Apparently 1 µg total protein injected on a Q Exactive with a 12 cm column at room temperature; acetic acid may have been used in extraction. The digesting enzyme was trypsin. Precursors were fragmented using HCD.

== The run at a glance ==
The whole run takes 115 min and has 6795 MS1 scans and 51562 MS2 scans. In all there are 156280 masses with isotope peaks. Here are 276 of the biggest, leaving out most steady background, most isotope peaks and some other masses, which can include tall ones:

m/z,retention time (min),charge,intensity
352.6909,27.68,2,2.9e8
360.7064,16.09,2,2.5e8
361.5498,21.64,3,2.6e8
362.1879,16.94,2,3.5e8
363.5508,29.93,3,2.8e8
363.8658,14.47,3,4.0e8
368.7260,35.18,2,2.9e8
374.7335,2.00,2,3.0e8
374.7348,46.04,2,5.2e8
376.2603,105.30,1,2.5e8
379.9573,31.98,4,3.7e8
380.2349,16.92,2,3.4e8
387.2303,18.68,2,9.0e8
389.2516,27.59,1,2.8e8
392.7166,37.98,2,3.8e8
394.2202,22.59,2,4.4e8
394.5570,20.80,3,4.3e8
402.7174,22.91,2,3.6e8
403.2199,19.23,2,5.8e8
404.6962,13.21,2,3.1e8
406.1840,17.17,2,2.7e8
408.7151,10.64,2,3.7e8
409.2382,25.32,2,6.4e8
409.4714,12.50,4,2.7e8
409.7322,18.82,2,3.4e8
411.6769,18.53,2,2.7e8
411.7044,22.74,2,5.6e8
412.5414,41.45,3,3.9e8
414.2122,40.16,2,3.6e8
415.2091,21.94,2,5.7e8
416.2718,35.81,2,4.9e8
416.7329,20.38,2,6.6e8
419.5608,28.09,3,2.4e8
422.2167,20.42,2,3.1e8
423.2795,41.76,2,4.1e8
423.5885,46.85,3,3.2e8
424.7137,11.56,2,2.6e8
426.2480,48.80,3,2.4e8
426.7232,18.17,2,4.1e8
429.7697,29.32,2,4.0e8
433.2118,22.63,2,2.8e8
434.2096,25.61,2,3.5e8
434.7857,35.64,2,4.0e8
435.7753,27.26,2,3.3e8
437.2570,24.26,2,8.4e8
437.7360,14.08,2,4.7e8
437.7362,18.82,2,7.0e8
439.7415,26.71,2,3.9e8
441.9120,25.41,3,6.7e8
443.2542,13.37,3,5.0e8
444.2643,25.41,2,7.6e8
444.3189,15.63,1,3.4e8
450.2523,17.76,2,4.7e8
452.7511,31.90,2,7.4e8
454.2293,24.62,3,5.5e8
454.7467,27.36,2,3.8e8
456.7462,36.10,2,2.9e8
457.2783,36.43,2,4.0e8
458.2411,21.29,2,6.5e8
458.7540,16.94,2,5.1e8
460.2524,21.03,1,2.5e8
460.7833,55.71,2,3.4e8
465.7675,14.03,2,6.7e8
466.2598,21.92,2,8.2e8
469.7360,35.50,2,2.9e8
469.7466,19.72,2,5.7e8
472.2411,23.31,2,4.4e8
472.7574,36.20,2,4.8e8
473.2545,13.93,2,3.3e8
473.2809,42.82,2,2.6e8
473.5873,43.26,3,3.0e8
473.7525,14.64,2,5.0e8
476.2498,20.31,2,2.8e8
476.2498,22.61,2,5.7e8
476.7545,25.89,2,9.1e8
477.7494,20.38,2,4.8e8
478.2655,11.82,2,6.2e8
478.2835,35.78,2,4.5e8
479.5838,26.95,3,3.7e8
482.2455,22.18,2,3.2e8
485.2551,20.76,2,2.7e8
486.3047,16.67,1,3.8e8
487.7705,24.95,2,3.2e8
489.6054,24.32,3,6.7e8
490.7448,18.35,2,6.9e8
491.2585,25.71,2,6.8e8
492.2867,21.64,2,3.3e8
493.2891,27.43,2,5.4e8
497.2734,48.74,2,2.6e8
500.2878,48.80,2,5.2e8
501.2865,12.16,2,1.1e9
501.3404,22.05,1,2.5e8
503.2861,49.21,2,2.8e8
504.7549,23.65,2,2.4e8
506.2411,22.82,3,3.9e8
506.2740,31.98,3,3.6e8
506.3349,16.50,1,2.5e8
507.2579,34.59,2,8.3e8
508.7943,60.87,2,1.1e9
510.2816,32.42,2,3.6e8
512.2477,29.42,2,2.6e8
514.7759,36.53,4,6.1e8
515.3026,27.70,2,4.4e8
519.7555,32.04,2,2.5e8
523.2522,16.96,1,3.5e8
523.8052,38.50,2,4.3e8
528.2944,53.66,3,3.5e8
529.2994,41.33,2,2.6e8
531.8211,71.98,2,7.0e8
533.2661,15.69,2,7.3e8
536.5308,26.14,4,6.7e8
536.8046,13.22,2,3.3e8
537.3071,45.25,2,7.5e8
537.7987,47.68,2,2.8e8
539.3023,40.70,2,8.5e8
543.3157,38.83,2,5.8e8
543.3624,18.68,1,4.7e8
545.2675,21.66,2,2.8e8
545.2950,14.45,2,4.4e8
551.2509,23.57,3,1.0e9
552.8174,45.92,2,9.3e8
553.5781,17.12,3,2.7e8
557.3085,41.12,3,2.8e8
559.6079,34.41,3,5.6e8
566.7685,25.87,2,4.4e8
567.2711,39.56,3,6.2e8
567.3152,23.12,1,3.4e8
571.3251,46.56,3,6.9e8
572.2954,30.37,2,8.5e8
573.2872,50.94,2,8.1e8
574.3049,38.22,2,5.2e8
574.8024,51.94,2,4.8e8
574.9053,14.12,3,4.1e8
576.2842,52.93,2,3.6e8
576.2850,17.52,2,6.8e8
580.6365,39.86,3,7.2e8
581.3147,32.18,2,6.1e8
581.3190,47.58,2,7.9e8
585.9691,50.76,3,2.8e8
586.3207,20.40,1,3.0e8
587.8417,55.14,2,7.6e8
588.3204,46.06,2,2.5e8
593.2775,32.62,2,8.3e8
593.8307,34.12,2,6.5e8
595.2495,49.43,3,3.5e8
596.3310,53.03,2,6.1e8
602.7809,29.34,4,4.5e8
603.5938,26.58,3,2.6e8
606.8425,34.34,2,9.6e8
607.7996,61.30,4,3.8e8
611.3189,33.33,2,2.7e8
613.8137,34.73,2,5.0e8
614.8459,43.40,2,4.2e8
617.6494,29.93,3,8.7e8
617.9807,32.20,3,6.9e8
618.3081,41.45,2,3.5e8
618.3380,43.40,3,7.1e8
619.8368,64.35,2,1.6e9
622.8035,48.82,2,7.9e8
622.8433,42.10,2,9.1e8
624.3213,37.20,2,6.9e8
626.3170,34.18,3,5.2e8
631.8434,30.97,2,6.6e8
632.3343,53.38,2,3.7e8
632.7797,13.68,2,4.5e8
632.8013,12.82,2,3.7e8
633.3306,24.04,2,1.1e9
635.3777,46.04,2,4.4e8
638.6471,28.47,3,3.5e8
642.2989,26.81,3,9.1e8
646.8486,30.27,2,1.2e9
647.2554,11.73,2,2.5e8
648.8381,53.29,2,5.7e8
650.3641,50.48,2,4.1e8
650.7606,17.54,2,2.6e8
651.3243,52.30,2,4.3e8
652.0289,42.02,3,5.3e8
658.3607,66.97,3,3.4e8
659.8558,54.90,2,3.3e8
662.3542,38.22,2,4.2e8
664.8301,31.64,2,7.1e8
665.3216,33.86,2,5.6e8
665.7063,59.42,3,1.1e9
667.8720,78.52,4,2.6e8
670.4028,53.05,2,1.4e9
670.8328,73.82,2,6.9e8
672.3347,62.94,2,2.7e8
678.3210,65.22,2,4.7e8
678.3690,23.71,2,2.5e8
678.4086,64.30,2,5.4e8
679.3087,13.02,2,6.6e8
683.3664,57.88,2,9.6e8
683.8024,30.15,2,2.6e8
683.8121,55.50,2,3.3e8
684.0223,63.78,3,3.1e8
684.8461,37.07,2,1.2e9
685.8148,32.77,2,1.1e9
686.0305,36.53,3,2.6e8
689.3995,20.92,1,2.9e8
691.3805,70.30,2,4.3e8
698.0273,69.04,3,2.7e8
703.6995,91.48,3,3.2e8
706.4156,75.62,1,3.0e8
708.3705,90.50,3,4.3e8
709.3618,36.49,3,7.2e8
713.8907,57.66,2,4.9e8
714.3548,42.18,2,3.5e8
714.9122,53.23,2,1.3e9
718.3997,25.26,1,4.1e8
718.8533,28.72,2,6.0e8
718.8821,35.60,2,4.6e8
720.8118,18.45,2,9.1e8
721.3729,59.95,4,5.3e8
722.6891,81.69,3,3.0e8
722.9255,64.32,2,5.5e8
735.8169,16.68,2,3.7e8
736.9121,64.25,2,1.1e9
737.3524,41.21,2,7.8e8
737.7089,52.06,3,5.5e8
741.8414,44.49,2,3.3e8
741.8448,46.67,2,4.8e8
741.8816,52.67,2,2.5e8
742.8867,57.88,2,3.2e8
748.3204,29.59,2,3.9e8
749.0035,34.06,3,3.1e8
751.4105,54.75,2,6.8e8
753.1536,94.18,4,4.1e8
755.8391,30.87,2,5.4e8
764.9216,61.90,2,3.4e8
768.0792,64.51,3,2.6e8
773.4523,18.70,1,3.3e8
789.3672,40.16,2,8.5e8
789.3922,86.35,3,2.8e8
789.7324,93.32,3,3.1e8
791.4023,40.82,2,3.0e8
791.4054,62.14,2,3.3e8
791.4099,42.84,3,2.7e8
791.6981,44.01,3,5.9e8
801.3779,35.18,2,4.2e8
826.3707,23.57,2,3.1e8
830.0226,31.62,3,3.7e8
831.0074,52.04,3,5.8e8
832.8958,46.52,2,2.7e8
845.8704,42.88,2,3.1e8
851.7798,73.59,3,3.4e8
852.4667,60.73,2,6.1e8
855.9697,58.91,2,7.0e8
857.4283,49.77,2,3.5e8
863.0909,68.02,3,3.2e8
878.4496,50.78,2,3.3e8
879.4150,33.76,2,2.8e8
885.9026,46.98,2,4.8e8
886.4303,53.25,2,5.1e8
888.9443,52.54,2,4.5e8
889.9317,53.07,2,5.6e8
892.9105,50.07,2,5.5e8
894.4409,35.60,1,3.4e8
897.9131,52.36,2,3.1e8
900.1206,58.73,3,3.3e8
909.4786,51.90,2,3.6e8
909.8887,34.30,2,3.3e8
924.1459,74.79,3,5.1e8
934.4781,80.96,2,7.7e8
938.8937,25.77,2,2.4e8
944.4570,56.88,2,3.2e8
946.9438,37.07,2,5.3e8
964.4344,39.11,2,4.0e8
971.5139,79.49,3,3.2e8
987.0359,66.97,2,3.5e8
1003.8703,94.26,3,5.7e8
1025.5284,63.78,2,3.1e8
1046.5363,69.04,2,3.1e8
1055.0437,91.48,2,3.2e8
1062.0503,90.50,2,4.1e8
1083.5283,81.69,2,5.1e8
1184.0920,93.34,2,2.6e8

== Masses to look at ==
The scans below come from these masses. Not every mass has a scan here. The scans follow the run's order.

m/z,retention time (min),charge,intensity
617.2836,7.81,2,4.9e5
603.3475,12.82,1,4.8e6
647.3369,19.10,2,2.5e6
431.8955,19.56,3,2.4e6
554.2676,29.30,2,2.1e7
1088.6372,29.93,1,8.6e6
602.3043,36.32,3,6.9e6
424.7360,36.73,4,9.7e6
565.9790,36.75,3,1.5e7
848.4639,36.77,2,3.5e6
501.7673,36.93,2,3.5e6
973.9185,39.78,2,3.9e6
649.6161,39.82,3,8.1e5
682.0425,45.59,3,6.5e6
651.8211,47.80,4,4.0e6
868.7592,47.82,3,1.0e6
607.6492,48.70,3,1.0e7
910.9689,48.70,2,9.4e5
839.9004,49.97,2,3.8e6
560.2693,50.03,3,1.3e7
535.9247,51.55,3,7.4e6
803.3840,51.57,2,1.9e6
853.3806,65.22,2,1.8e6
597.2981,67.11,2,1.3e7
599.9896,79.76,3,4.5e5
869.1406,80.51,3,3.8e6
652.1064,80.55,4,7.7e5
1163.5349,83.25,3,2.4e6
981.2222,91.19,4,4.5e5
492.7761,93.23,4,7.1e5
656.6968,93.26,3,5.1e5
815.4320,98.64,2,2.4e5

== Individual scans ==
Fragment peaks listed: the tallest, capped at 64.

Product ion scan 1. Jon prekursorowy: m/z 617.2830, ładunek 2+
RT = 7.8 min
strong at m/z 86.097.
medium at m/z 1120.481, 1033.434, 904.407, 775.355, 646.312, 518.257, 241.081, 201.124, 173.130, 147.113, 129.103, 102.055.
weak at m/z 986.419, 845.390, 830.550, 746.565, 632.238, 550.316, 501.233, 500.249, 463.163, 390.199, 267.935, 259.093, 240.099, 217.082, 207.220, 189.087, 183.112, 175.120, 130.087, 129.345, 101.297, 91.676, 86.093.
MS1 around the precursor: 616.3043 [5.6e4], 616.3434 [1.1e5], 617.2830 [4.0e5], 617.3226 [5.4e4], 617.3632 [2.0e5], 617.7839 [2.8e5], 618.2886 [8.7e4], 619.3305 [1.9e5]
Assigned peaks: 86.097 is Imm-L/I, 102.055 is Imm-E, 129.103 is y1-H2O, 130.087 is y1-NH3, 147.113 is y1, 173.130 is a2, 183.112 is b2-H2O, 189.087 is internal SE-CO, 201.124 is b2, 217.082 is internal SE, 241.081 is internal EE-H2O, 259.093 is internal EE, 390.199 is y3, 500.249 is y4-H2O, 501.233 is y4-NH3, 518.257 is y4, 646.312 is y5, 775.355 is y6, 904.407 is y7, 1033.434 is y8, 1120.481 is y9
Possible peptides:
* LSEEEQQNEK (99%)

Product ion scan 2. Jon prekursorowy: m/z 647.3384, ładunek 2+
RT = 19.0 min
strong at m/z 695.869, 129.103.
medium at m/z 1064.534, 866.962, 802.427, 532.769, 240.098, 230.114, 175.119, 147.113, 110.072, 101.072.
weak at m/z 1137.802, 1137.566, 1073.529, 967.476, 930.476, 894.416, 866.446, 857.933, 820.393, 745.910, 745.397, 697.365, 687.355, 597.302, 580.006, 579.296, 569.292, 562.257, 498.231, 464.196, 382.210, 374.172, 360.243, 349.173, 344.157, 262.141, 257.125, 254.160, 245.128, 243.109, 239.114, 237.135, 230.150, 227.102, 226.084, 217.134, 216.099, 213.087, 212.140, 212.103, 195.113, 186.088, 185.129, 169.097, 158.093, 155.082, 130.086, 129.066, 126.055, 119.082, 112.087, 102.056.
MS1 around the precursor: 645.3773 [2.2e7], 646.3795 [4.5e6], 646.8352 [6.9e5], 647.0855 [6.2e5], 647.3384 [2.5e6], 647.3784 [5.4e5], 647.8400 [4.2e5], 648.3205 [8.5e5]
Assigned peaks: 102.056 is Imm-E, 129.103 is y1-H2O, 130.086 is y1-NH3, 147.113 is y1, 212.140 is b2-H2O, 230.150 is b2, 532.769 is y10^2, 967.476 is y9, 1064.534 is y10
Possible peptides:
* TKPFEDAATSVK (90%)

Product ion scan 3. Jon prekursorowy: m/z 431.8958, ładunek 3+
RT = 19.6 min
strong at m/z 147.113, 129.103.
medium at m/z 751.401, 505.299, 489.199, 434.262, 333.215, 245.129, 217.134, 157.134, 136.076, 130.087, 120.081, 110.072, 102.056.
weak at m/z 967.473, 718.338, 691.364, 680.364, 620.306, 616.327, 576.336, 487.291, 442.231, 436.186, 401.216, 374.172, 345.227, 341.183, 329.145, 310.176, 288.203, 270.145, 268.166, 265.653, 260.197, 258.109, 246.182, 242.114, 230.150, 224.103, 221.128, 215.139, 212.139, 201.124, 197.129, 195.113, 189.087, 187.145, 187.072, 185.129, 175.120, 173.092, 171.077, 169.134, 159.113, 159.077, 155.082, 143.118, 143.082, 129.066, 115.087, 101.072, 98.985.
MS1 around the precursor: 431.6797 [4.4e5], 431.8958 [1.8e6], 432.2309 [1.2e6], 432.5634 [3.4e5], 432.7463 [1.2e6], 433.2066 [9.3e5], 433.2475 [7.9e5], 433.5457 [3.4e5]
The same neutral mass as scan 2, at another charge. Shared peaks include that scan's b2, y1 and y9.
Assigned peaks: 102.056 is Imm-E, 120.081 is Imm-F, 129.103 is y1-H2O, 130.087 is y1-NH3, 147.113 is y1, 212.139 is b2-H2O, 230.150 is b2, 246.182 is y2, 258.109 is internal DAA, 310.176 is b3-NH3, 333.215 is y3, 374.172 is internal PFE, 434.262 is y4, 487.291 is y5-H2O, 489.199 is internal PFED, 505.299 is y5, 576.336 is y6, 691.364 is y7, 718.338 is b6, 967.473 is y9
Possible peptides:
* TKPFEDAATSVK (99%)

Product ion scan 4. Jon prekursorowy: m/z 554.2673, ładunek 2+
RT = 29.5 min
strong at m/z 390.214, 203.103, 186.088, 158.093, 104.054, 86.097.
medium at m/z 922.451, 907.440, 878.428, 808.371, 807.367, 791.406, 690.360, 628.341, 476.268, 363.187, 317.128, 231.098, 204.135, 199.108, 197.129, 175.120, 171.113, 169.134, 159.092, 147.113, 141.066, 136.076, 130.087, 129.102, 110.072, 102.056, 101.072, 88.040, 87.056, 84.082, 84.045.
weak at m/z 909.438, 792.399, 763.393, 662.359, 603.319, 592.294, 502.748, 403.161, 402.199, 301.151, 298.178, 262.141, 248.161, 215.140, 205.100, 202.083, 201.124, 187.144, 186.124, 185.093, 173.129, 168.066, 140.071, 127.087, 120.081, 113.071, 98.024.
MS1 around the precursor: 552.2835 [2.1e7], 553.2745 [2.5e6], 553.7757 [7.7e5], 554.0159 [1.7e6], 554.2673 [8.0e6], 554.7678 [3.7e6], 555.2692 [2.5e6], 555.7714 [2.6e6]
Assigned peaks: 84.082 is Imm-K-NH3, 87.056 is a1, 104.054 is Imm-M, 129.102 is y1-H2O, 130.087 is y1-NH3, 147.113 is y1, 158.093 is a2, 159.092 is Imm-W, 186.088 is b2, 186.124 is y2-H2O, 204.135 is y2, 301.151 is internal SNV, 317.128 is b3, 390.214 is y3, 402.199 is internal TSNV, 690.360 is y6, 791.406 is y7, 922.451 is y8
Possible peptides:
* NAMTSNVWGK (99%)

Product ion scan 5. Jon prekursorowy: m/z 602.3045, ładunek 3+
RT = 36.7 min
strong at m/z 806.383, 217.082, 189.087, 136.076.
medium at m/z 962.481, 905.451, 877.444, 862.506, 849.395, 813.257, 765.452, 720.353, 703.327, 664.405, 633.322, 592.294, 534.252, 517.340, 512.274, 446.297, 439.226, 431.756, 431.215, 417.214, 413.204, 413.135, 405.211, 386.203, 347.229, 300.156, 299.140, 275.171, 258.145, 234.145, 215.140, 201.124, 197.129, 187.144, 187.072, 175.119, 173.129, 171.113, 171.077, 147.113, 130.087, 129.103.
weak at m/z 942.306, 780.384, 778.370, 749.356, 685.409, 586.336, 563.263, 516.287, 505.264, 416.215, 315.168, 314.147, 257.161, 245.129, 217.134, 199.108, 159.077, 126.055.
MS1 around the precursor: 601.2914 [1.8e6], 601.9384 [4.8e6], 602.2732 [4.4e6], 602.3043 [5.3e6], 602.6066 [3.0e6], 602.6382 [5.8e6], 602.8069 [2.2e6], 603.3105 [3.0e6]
Assigned peaks: 129.103 is y1-H2O, 130.087 is y1-NH3, 147.113 is y1, 189.087 is a2, 217.082 is b2, 257.161 is y2-H2O, 258.145 is y2-NH3, 275.171 is y2, 314.147 is internal NAQ, 315.168 is internal TVN, 386.203 is y3-H2O, 413.204 is b4-H2O, 431.215 is b4, 505.264 is y4, 512.274 is b5-H2O, 592.294 is y5, 703.327 is y6-NH3, 720.353 is y6, 849.395 is y7, 962.481 is y8
Possible peptides:
* SEITVNAQLEQSTEQK (99%)

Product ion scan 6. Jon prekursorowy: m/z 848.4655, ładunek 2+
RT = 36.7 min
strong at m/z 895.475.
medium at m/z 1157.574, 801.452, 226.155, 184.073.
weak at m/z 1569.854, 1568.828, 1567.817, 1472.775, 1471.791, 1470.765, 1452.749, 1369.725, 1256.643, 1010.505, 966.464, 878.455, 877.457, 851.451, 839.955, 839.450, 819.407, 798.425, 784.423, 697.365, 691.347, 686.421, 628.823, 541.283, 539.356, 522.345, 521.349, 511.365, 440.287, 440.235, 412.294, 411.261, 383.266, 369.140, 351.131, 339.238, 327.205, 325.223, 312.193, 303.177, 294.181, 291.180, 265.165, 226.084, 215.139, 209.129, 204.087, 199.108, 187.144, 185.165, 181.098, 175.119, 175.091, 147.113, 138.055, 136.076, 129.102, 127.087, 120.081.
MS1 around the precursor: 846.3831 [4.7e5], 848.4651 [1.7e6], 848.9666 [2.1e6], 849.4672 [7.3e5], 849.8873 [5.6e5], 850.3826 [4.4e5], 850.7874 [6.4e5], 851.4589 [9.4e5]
Assigned peaks: 120.081 is Imm-F, 175.119 is y1, 181.098 is internal PT-H2O, 187.144 is internal TL-CO, 199.108 is internal PT, 209.129 is b2-NH3, 215.139 is internal TL, 226.155 is b2, 294.181 is internal PTL-H2O, 303.177 is y2, 312.193 is internal PTL, 327.205 is b3, 411.261 is internal PTLV, 412.294 is a4, 440.235 is y3, 440.287 is b4, 511.365 is a5, 521.349 is b5-H2O, 539.356 is b5, 541.283 is y4, 628.823 is y11^2, 686.421 is b6, 697.365 is y6, 784.423 is y14^2, 798.425 is y7, 801.452 is b7, 839.450 is p-H2O^2, 839.955 is p-NH3^2, 877.457 is y8-H2O, 878.455 is y8-NH3, 895.475 is y8, 1010.505 is y9, 1157.574 is y10, 1256.643 is y11, 1369.725 is y12, 1452.749 is y13-H2O, 1470.765 is y13, 1567.817 is y14, 1568.828 is y14+i
Possible peptides:
* KPTLVFDPTGVTHQR (99%)

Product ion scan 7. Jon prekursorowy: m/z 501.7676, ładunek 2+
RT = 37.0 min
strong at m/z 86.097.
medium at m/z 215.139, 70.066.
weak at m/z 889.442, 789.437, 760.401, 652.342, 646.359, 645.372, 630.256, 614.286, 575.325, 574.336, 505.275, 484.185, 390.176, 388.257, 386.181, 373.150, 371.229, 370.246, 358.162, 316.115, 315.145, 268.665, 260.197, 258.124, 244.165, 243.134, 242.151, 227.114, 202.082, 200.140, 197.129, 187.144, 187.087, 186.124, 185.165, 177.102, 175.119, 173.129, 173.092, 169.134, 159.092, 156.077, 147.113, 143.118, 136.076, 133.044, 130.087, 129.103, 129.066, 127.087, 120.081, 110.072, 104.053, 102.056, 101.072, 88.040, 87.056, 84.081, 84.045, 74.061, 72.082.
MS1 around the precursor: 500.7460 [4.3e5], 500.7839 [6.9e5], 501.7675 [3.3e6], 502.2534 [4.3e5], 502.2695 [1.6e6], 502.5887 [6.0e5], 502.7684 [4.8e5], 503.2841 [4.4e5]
Assigned peaks: 84.045 is Imm-E-H2O, 84.081 is Imm-K-NH3, 86.097 is Imm-L/I, 88.040 is Imm-D, 101.072 is Imm-Q, 102.056 is Imm-E, 129.103 is y1-H2O, 130.087 is y1-NH3, 147.113 is y1, 159.092 is Imm-W, 215.139 is a2, 242.151 is internal QL, 243.134 is b2, 258.124 is internal AW, 260.197 is y2, 315.145 is internal WQ, 316.115 is internal EDA, 358.162 is b3, 370.246 is y3-H2O, 371.229 is y3-NH3, 373.150 is internal DAW, 386.181 is internal AWQ, 388.257 is y3, 574.336 is y4, 645.372 is y5, 760.401 is y6, 889.442 is y7
Possible peptides:
* IEDAWQLK (99%)

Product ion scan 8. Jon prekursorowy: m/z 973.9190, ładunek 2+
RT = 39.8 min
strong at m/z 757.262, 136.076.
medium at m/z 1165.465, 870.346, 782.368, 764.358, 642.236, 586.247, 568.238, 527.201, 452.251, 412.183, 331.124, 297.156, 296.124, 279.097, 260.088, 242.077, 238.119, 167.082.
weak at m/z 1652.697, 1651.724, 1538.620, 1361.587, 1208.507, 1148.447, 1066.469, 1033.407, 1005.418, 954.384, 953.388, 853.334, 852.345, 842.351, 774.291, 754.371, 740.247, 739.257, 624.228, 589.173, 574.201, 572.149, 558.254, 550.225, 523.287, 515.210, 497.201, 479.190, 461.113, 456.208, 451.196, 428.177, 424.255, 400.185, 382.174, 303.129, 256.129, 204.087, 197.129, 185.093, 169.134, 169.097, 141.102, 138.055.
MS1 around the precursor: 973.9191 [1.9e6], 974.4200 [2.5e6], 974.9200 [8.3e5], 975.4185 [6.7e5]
Assigned peaks: 136.076 is Imm-Y, 141.102 is internal AP-CO, 167.082 is internal PS-H2O, 169.097 is internal AP, 169.134 is internal PV-CO, 185.093 is internal PS, 197.129 is internal PV, 238.119 is internal APS-H2O, 242.077 is b3-H2O, 256.129 is internal APS, 260.088 is b3, 279.097 is y2-NH3, 296.124 is y2, 297.156 is internal PAQ, 303.129 is a4, 331.124 is b4, 400.185 is a5, 412.183 is internal PAQD, 428.177 is b5, 452.251 is internal PSAPV, 461.113 is internal DDDD, 497.201 is b6-H2O, 515.210 is b6, 558.254 is a7, 568.238 is b7-H2O, 586.247 is b7, 642.236 is internal PAQDDD, 754.371 is a9, 764.358 is b9-H2O, 782.368 is b9, 1148.447 is y10-NH3, 1165.465 is y10, 1361.587 is y12, 1538.620 is b16
Possible peptides:
* GSDAPSAPVPAQDDDDLYN (90%)

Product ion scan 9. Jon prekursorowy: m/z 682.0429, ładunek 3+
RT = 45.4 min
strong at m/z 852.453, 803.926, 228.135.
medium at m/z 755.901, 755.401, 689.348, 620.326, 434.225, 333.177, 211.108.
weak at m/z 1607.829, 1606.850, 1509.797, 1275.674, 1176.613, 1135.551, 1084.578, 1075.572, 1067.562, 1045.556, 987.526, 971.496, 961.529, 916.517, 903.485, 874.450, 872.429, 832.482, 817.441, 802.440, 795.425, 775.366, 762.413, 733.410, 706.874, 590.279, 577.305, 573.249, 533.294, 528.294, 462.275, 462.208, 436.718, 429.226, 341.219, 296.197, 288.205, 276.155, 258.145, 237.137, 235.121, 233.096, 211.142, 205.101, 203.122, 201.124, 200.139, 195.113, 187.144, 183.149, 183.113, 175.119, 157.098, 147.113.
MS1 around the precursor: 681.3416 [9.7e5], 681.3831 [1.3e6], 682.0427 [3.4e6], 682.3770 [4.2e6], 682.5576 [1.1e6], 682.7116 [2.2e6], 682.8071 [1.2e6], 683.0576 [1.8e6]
Assigned peaks: 147.113 is y1, 183.113 is internal VT-H2O, 195.113 is internal PP, 200.139 is a2, 201.124 is internal VT, 211.108 is b2-NH3, 228.135 is b2, 235.121 is internal PH, 237.137 is internal HV, 258.145 is y2-H2O, 276.155 is y2, 333.177 is y3, 341.219 is b3, 429.226 is internal PPPH, 434.225 is y4, 528.294 is internal PPPHV, 533.294 is y5, 620.326 is y6, 706.874 is y13^2, 733.410 is y7, 755.401 is y14^2, 755.901 is y14^2+i, 803.926 is y15^2, 832.482 is y8, 852.453 is y16^2, 961.529 is y9, 1075.572 is y10, 1176.613 is y11, 1275.674 is y12, 1509.797 is y14, 1606.850 is y15
Possible peptides:
* INIPPPHVTNEVISVTGEK (99%)

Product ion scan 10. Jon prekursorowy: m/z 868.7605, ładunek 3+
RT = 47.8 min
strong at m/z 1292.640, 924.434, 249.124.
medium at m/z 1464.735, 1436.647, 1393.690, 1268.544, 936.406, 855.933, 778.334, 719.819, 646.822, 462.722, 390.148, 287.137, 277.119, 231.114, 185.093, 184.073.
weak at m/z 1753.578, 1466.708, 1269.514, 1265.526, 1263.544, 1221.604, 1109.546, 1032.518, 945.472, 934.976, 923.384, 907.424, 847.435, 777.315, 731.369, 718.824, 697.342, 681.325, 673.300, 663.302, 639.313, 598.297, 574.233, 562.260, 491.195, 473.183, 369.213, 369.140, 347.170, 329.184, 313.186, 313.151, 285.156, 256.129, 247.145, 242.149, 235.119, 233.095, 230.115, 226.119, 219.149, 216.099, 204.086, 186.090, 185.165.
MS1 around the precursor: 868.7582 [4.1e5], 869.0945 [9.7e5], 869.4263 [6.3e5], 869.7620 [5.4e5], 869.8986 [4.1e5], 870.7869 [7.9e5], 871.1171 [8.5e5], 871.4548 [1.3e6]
Assigned peaks: 219.149 is internal VF-CO, 230.115 is internal TQ, 233.095 is internal MT, 235.119 is internal PH, 247.145 is internal VF, 249.124 is a2, 256.129 is internal PTG, 277.119 is b2, 285.156 is internal QGV, 287.137 is internal TQG, 369.213 is internal VATP, 390.148 is b3-H2O, 462.722 is y7^2, 491.195 is b4-H2O, 562.260 is y4, 598.297 is y10^2, 646.822 is y11^2, 663.302 is internal PHQHY, 673.300 is y5-NH3, 697.342 is y12^2, 777.315 is b7-H2O, 855.933 is y15^2, 924.434 is y7, 1292.640 is y11, 1393.690 is y12, 1464.735 is y13
Possible peptides:
* EFMTTQGVFVATPTGIPHQHYDK (90%)

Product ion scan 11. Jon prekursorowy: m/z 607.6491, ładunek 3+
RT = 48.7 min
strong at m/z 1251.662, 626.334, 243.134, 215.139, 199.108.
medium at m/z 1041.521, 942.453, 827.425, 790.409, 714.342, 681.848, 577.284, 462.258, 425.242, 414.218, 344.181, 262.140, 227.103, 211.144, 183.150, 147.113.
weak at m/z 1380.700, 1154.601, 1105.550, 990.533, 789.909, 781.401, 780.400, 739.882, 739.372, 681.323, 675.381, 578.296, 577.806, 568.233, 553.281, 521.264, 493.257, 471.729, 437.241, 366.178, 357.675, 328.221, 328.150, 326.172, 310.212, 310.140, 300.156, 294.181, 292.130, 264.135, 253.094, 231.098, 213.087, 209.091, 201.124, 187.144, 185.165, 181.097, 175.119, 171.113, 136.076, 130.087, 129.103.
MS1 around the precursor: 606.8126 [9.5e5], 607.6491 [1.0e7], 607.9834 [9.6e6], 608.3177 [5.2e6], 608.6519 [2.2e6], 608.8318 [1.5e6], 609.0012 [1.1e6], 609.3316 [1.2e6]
Assigned peaks: 129.103 is y1-H2O, 130.087 is y1-NH3, 147.113 is y1, 171.113 is internal TP-CO, 181.097 is internal TP-H2O, 183.150 is internal PL-CO, 199.108 is internal TP, 201.124 is internal TV, 209.091 is internal PE-H2O, 211.144 is internal PL, 213.087 is internal ET-H2O, 215.139 is a2, 227.103 is internal PE, 231.098 is internal ET, 243.134 is b2, 253.094 is internal HD, 262.140 is y2, 310.140 is internal ETP-H2O, 310.212 is internal PLV, 326.172 is b3-H2O, 328.150 is internal ETP, 344.181 is b3, 357.675 is y6^2, 366.178 is internal DIH, 414.218 is y7^2, 425.242 is internal PLVD, 437.241 is internal PEPL, 462.258 is y4, 471.729 is y8^2, 493.257 is y13^3, 521.264 is y9^2, 577.284 is y5, 577.806 is y10^2, 626.334 is y11^2, 675.381 is internal PLVDIH, 681.848 is y12-H2O^2, 714.342 is y6, 789.909 is y14^2, 790.409 is y14^2+i, 827.425 is y7, 942.453 is y8, 1041.521 is y9, 1154.601 is y10, 1251.662 is y11, 1380.700 is y12
Possible peptides:
* IETPEPLVDIHDTVDK (99%)

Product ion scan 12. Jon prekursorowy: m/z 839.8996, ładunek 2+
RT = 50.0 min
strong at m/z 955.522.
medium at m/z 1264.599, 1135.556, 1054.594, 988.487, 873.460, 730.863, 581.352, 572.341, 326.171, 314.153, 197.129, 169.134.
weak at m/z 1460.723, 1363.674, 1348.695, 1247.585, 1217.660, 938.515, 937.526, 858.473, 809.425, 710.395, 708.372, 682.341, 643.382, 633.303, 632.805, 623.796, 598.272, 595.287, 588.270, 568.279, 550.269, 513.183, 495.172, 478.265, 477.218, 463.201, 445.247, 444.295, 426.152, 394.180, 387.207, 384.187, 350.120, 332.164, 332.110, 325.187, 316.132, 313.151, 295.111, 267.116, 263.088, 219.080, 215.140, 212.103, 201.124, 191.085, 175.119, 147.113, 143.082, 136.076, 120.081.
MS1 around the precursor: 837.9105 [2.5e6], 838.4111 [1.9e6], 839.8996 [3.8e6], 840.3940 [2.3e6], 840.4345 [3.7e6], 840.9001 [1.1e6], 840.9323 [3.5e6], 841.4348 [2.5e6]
Assigned peaks: 120.081 is Imm-F, 136.076 is Imm-Y, 175.119 is y1, 191.085 is a2, 219.080 is b2, 316.132 is b3, 326.171 is internal PVE, 444.295 is y4, 568.279 is y9^2, 581.352 is y5, 588.270 is internal PVEFD, 623.796 is y10-H2O^2, 632.805 is y10^2, 633.303 is y10^2+i, 682.341 is y11^2, 710.395 is y6, 730.863 is y12^2, 873.460 is y7, 988.487 is y8, 1135.556 is y9, 1264.599 is y10, 1363.674 is y11, 1460.723 is y12
Possible peptides:
* SMPVEFDYEHGLVR (99%)

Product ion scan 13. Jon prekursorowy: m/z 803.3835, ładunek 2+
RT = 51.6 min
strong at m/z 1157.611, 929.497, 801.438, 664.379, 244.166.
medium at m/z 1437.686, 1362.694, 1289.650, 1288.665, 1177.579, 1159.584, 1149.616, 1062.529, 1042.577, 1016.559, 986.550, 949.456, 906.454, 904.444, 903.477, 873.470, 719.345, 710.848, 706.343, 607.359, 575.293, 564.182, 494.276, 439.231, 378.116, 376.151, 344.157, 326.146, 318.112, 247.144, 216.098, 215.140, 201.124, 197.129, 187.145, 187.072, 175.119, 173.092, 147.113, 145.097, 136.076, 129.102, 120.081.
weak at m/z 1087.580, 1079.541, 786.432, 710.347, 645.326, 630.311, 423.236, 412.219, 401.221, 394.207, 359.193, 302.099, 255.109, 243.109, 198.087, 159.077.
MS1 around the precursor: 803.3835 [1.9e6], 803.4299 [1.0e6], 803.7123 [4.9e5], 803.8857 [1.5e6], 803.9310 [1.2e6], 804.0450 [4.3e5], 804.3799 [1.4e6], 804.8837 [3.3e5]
Assigned peaks: 120.081 is Imm-F, 159.077 is a2, 175.119 is y1, 187.072 is b2, 318.112 is b3, 378.116 is internal MMD, 401.221 is y7^2, 423.236 is y3, 494.276 is y4, 564.182 is b5, 607.359 is y5, 664.379 is y6, 710.347 is y12^2, 710.848 is y12^2+i, 801.438 is y7, 929.497 is y8, 1042.577 is y9, 1157.611 is y10
Possible peptides:
* GEMMDLQHGLAFTR (99%)
Another precursor seems to contribute: AGNTIYLSGSLGLDPK/2 at m/z 803.43, with 147.113 is y1, 243.109 is b3, 244.166 is y2, 344.157 is b4, 359.193 is y3, 786.432 is y8, 873.470 is y9, 986.550 is y10, 1149.616 is y11, 1362.694 is b14

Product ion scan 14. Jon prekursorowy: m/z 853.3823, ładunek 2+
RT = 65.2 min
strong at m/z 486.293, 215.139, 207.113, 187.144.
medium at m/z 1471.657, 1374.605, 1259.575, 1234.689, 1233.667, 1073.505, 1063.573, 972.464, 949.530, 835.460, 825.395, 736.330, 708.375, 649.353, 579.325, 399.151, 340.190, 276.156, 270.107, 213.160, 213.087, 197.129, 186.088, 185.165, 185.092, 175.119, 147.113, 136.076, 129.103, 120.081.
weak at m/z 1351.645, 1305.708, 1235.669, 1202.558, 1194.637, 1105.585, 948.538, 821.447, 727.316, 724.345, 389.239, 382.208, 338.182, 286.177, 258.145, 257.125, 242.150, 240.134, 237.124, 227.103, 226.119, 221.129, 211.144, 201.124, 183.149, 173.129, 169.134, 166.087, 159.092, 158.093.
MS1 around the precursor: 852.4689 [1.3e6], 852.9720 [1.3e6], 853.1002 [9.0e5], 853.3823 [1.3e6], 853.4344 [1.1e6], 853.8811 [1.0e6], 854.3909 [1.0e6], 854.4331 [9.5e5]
Assigned peaks: 120.081 is Imm-F, 158.093 is y1-NH3, 175.119 is y1, 207.113 is a2, 270.107 is internal PDG, 399.151 is internal PDGE, 724.345 is y5, 736.330 is y12^2, 825.395 is y6, 972.464 is y7, 1073.505 is y8, 1202.558 is y9, 1259.575 is y10, 1374.605 is y11, 1471.657 is y12
Possible peptides:
* SFPDGETFTC[Carbamidomethyl]FIER (99%)
Another precursor seems to contribute: TLANAGLDLSVYPLEK/2 at m/z 852.47, with 147.113 is y1, 215.139 is b2, 276.156 is y2, 286.177 is b3, 389.239 is y3, 486.293 is y4, 649.353 is y5, 835.460 is y7, 948.538 is y8, 1063.573 is y9, 1233.667 is y11

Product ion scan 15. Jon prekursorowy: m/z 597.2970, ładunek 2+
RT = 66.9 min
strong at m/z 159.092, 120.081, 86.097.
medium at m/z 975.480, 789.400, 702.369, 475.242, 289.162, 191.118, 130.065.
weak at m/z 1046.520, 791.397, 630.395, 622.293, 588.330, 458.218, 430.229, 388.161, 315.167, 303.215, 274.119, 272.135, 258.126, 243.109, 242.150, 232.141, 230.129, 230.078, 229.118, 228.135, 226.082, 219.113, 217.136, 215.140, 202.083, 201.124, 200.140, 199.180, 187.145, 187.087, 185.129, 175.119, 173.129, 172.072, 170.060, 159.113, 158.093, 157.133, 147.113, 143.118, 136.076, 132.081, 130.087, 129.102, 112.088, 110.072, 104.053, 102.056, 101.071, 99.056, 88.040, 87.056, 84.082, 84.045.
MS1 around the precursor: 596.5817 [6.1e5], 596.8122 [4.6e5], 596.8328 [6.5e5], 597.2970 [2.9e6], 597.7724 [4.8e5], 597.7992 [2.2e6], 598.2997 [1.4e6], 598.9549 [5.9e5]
Assigned peaks: 86.097 is Imm-L/I, 87.056 is Imm-N, 112.088 is Imm-R-NH3, 120.081 is Imm-F, 158.093 is y1-NH3, 159.092 is Imm-W, 175.119 is y1, 191.118 is a2, 200.140 is internal NL-CO, 202.083 is internal SN, 219.113 is b2, 228.135 is internal NL, 230.129 is internal AW-CO, 232.141 is y2, 258.126 is internal AW, 272.135 is y3-NH3, 274.119 is internal WS, 289.162 is y3, 315.167 is internal SNL, 388.161 is internal WSN, 458.218 is y4-NH3, 475.242 is y4, 588.330 is y5, 702.369 is y6, 789.400 is y7, 975.480 is y8, 1046.520 is y9
Possible peptides:
* FAWSNLWGGR (99%)

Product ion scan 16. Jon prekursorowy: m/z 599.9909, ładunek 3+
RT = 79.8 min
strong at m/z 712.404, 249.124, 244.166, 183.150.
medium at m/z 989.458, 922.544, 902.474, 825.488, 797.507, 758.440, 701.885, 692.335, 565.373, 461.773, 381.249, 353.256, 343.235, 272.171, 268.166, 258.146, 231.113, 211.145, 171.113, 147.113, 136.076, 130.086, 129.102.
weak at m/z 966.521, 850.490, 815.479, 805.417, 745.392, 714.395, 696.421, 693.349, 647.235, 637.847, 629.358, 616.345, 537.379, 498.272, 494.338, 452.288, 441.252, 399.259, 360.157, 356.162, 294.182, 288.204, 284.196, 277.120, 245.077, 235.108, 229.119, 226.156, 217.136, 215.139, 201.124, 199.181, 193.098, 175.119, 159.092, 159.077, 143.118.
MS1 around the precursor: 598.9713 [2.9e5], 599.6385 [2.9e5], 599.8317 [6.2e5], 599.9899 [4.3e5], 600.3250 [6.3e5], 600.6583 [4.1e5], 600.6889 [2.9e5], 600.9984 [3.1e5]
Assigned peaks: 129.102 is y1-H2O, 130.086 is y1-NH3, 147.113 is y1, 183.150 is a2, 211.145 is b2, 226.156 is y2-H2O, 244.166 is y2, 268.166 is b3, 284.196 is internal LGI, 343.235 is y3, 353.256 is a4, 360.157 is internal MLD, 381.249 is b4, 494.338 is b5, 537.379 is a6, 565.373 is b6, 616.345 is y5, 696.421 is b7, 745.392 is y6, 989.458 is y8
Possible peptides:
* PLGIIAMLDEEC[Carbamidomethyl]IVPK (99%)

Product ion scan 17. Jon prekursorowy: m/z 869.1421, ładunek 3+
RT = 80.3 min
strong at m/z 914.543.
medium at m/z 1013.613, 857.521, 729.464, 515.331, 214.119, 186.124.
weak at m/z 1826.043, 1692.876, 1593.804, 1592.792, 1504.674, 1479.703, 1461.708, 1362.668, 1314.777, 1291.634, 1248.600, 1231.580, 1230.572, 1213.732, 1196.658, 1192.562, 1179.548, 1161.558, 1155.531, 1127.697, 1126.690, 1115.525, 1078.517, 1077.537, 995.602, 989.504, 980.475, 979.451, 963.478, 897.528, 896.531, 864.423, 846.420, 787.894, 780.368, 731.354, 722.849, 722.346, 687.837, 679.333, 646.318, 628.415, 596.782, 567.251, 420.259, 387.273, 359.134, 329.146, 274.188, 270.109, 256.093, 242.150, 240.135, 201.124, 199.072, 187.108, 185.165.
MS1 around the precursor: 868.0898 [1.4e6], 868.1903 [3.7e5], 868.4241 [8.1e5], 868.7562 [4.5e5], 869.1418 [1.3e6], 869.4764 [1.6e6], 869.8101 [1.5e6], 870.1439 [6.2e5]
Assigned peaks: 186.124 is a2, 201.124 is internal TV, 214.119 is b2, 242.150 is internal LQ, 274.188 is y2, 329.146 is b3, 387.273 is y3, 420.259 is y7-H2O^2, 515.331 is y4, 596.782 is b12^2, 628.415 is y5, 646.318 is b13^2, 687.837 is b14-H2O^2, 729.464 is y6, 731.354 is b15-H2O^2, 780.368 is b8, 787.894 is b16-H2O^2, 857.521 is y7, 896.531 is y8-H2O, 914.543 is y8, 989.504 is b20^2, 995.602 is y9-H2O, 1013.613 is y9, 1077.537 is b11, 1126.690 is y10, 1127.697 is y10+i, 1192.562 is b12, 1196.658 is y23^2, 1213.732 is y11, 1291.634 is b13, 1314.777 is y12, 1461.708 is b15-H2O, 1479.703 is b15, 1592.792 is b16, 1593.804 is b16+i, 1826.043 is y17
Possible peptides:
* NVDGSAVHPTVDVTSLVGQTLQLVR (99%)

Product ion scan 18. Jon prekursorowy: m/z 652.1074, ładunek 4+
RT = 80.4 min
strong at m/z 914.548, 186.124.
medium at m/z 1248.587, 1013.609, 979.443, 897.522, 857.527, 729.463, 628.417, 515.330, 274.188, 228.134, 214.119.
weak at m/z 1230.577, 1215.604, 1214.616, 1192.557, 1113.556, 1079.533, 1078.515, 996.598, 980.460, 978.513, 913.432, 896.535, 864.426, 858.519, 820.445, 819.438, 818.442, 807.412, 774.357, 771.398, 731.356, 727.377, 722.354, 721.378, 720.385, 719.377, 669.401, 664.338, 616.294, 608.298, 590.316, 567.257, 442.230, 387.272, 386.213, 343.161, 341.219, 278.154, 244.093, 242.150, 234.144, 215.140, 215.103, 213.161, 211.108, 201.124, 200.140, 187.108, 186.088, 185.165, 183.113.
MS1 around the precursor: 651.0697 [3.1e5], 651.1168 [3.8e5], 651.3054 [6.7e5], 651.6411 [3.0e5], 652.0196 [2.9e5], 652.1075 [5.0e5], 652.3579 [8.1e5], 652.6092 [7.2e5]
The same neutral mass as scan 17, in a different charge state and at about the same time. The peaks in common include scan 17's y2, y3, y4, y5, y6, y7, y8 and y9.
Assigned peaks: 183.113 is internal TV-H2O, 185.165 is internal LV-CO, 186.088 is internal GQ, 186.124 is a2, 187.108 is internal VD-CO, 201.124 is internal TV, 213.161 is internal LV, 214.119 is b2, 215.103 is internal VD, 215.140 is internal TL, 242.150 is internal LQ, 274.188 is y2, 387.272 is y3, 515.330 is y4, 628.417 is y5, 729.463 is y6, 731.356 is b15-H2O^2, 857.527 is y7, 896.535 is y8-H2O, 897.522 is y8-NH3, 914.548 is y8, 1013.609 is y9, 1192.557 is b12
Possible peptides:
* NVDGSAVHPTVDVTSLVGQTLQLVR (90%)
Another precursor seems to contribute: LNLADVLTSLGEHGIADSK/3 at m/z 651.68, with 228.134 is b2, 234.144 is y2, 341.219 is b3, 590.316 is y6, 727.377 is y7, 913.432 is y9, 1113.556 is y11

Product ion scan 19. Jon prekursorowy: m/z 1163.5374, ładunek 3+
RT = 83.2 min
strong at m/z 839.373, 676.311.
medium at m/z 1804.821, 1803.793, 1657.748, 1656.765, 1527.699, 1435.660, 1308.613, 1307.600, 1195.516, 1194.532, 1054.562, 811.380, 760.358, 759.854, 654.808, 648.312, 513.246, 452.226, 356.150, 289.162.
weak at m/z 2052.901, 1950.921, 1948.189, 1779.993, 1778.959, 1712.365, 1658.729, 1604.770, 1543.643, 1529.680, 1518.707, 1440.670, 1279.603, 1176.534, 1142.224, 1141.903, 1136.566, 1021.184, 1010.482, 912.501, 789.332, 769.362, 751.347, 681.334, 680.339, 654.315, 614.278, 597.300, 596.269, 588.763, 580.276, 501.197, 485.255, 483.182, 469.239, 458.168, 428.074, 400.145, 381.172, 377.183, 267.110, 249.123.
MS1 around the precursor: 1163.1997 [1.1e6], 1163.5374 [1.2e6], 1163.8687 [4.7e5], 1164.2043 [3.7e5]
Assigned peaks: 249.123 is internal TF, 267.110 is internal EH, 289.162 is y3, 377.183 is internal QTF, 452.226 is y4, 469.239 is internal PGSNL, 485.255 is a4, 513.246 is b4, 588.763 is b10-H2O^2, 597.300 is internal PGSNLQ, 648.312 is a5, 654.315 is b11^2, 676.311 is b5, 759.854 is b13-H2O^2, 760.358 is b13-NH3^2, 811.380 is a6, 839.373 is b6, 1176.534 is b10-H2O, 1194.532 is b10, 1307.600 is b11, 1308.613 is b11+i, 1435.660 is b12, 1518.707 is b13-H2O, 1657.748 is b30^2, 1658.729 is y16
Possible peptides:
* FVEHYYPGSNLQTFFESCGIADLITTCYGGR (90%)

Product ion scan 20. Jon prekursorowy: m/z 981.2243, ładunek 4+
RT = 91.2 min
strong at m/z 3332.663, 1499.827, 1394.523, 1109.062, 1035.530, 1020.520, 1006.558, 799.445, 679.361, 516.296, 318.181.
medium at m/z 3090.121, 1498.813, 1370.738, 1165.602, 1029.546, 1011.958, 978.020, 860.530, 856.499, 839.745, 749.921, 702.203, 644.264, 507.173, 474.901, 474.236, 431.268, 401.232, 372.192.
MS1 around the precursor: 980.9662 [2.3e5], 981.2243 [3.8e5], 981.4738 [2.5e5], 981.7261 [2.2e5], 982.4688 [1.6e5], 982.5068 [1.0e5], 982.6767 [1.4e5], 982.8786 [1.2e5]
Assigned peaks: 318.181 is b3, 401.232 is y3-H2O, 431.268 is b4, 507.173 is internal FDDE, 516.296 is y4, 679.361 is y5, 749.921 is y13^2, 799.445 is y14^2, 978.020 is y17^2, 1006.558 is y8, 1035.530 is y18^2, 1109.062 is y19^2, 1165.602 is y20^2, 1370.738 is y11, 1394.523 is b13, 1498.813 is y13, 1499.827 is y13+i
Possible peptides:
* AFVIDSGDDDDDEPVIFDDEIVGANHLTLLYPMIR isolated at M+2 (90%)

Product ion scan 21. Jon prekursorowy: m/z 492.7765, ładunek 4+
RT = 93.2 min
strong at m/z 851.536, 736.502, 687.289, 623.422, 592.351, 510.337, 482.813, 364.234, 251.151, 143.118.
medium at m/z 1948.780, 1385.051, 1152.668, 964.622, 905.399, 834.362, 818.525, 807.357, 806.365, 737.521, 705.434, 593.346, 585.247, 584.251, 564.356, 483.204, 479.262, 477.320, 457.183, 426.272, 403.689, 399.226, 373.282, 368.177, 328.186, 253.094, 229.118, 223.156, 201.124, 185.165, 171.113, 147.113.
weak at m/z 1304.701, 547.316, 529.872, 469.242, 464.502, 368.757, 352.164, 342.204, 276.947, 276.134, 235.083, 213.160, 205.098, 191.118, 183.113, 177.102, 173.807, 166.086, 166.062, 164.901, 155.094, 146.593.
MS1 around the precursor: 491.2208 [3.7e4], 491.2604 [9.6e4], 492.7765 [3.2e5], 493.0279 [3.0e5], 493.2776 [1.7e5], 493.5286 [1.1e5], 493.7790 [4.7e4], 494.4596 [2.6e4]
Assigned peaks: 147.113 is y1, 276.134 is internal GFA, 328.186 is internal VLD, 342.204 is internal LDI, 352.164 is internal VHD, 364.234 is internal ILH, 368.177 is b3, 368.757 is y6^2, 373.282 is y3, 399.226 is internal AVLD, 426.272 is y7^2, 457.183 is internal HDFG, 477.320 is internal ILHL, 479.262 is internal DILH, 482.813 is y8^2, 483.204 is b4, 510.337 is y4, 623.422 is y5, 687.289 is b6, 736.502 is y6, 806.365 is a7, 834.362 is b7, 851.536 is y7, 905.399 is b8, 964.622 is y8
Possible peptides:
* MVHDFGFAVLDILHLLK (99%)

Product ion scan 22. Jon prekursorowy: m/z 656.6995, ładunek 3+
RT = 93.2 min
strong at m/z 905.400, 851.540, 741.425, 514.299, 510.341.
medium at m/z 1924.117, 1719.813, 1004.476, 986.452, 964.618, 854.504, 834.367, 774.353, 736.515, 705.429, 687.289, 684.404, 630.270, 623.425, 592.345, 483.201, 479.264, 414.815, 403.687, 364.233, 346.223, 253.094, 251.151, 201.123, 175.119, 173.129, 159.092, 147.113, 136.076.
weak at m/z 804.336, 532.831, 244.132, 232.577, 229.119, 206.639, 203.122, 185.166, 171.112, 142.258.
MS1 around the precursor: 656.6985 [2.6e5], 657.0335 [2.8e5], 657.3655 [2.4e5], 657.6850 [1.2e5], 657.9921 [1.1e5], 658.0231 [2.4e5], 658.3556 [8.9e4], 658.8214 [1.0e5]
Same neutral mass as scan 21, at another charge and at about the same time. Shared peaks include that scan's b7, b8, y1, y4, y5, y6, y7 and y8.
Assigned peaks: 147.113 is y1, 171.112 is internal AV, 201.123 is internal LD-CO, 203.122 is a2, 229.119 is internal LD, 251.151 is internal LH, 253.094 is internal HD, 364.233 is internal ILH, 479.264 is internal DILH, 483.201 is b4, 510.341 is y4, 623.425 is y5, 630.270 is b5, 687.289 is b6, 736.515 is y6, 834.367 is b7, 851.540 is y7, 905.400 is b8, 964.618 is y8, 986.452 is b9-H2O, 1004.476 is b9
Possible peptides:
* MVHDFGFAVLDILHLLK (99%)

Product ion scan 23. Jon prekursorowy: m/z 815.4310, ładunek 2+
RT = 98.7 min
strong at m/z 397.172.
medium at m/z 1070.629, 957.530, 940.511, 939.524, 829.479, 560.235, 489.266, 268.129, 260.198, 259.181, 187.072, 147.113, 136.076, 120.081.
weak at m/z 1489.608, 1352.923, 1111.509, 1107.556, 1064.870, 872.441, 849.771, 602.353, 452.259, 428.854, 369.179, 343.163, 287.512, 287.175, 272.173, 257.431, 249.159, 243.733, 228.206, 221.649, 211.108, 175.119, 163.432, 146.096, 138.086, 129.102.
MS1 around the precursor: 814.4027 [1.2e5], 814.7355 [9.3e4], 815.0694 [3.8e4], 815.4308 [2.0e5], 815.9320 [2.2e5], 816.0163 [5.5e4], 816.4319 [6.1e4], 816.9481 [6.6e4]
Assigned peaks: 129.102 is y1-H2O, 136.076 is Imm-Y, 147.113 is y1, 187.072 is internal GE, 211.108 is b2, 260.198 is y2, 268.129 is b3, 343.163 is internal LND, 369.179 is a4, 397.172 is b4, 489.266 is y4, 560.235 is b5, 602.353 is y5, 829.479 is y7, 939.524 is y8-H2O, 940.511 is y8-NH3, 957.530 is y8, 1070.629 is y9
Possible peptides:
* IN[Ammonia-loss]GEYIQNLLNDLK (75%)
* other (25%)

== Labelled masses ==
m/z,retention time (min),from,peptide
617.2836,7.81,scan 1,LSEEEQQNEK
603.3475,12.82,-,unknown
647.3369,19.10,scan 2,TKPFEDAATSVK
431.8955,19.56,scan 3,TKPFEDAATSVK
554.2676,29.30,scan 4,NAMTSNVWGK
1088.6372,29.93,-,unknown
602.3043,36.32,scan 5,SEITVNAQLEQSTEQK
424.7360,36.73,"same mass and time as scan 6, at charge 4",KPTLVFDPTGVTHQR
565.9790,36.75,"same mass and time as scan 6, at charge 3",KPTLVFDPTGVTHQR
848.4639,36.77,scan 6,KPTLVFDPTGVTHQR
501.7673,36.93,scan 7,IEDAWQLK
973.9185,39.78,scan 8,GSDAPSAPVPAQDDDDLYN
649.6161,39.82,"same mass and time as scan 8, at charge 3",GSDAPSAPVPAQDDDDLYN
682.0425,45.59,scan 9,INIPPPHVTNEVISVTGEK
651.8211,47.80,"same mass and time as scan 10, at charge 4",EFMTTQGVFVATPTGIPHQHYDK
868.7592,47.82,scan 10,EFMTTQGVFVATPTGIPHQHYDK
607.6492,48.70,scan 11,IETPEPLVDIHDTVDK
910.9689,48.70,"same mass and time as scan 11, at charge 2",IETPEPLVDIHDTVDK
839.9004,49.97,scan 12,SMPVEFDYEHGLVR
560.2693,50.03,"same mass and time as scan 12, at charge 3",SMPVEFDYEHGLVR
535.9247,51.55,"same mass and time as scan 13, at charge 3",GEMMDLQHGLAFTR
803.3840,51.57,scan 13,GEMMDLQHGLAFTR
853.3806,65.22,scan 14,SFPDGETFTC[Carbamidomethyl]FIER
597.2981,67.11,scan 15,FAWSNLWGGR
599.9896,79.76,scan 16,PLGIIAMLDEEC[Carbamidomethyl]IVPK
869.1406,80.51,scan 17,NVDGSAVHPTVDVTSLVGQTLQLVR
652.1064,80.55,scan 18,NVDGSAVHPTVDVTSLVGQTLQLVR
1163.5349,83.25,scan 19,FVEHYYPGSNLQTFFESCGIADLITTCYGGR
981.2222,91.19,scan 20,AFVIDSGDDDDDEPVIFDDEIVGANHLTLLYPMIR isolated at M+2
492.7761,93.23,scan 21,MVHDFGFAVLDILHLLK
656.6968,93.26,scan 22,MVHDFGFAVLDILHLLK
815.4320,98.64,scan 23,IN[Ammonia-loss]GEYIQNLLNDLK (uncertain)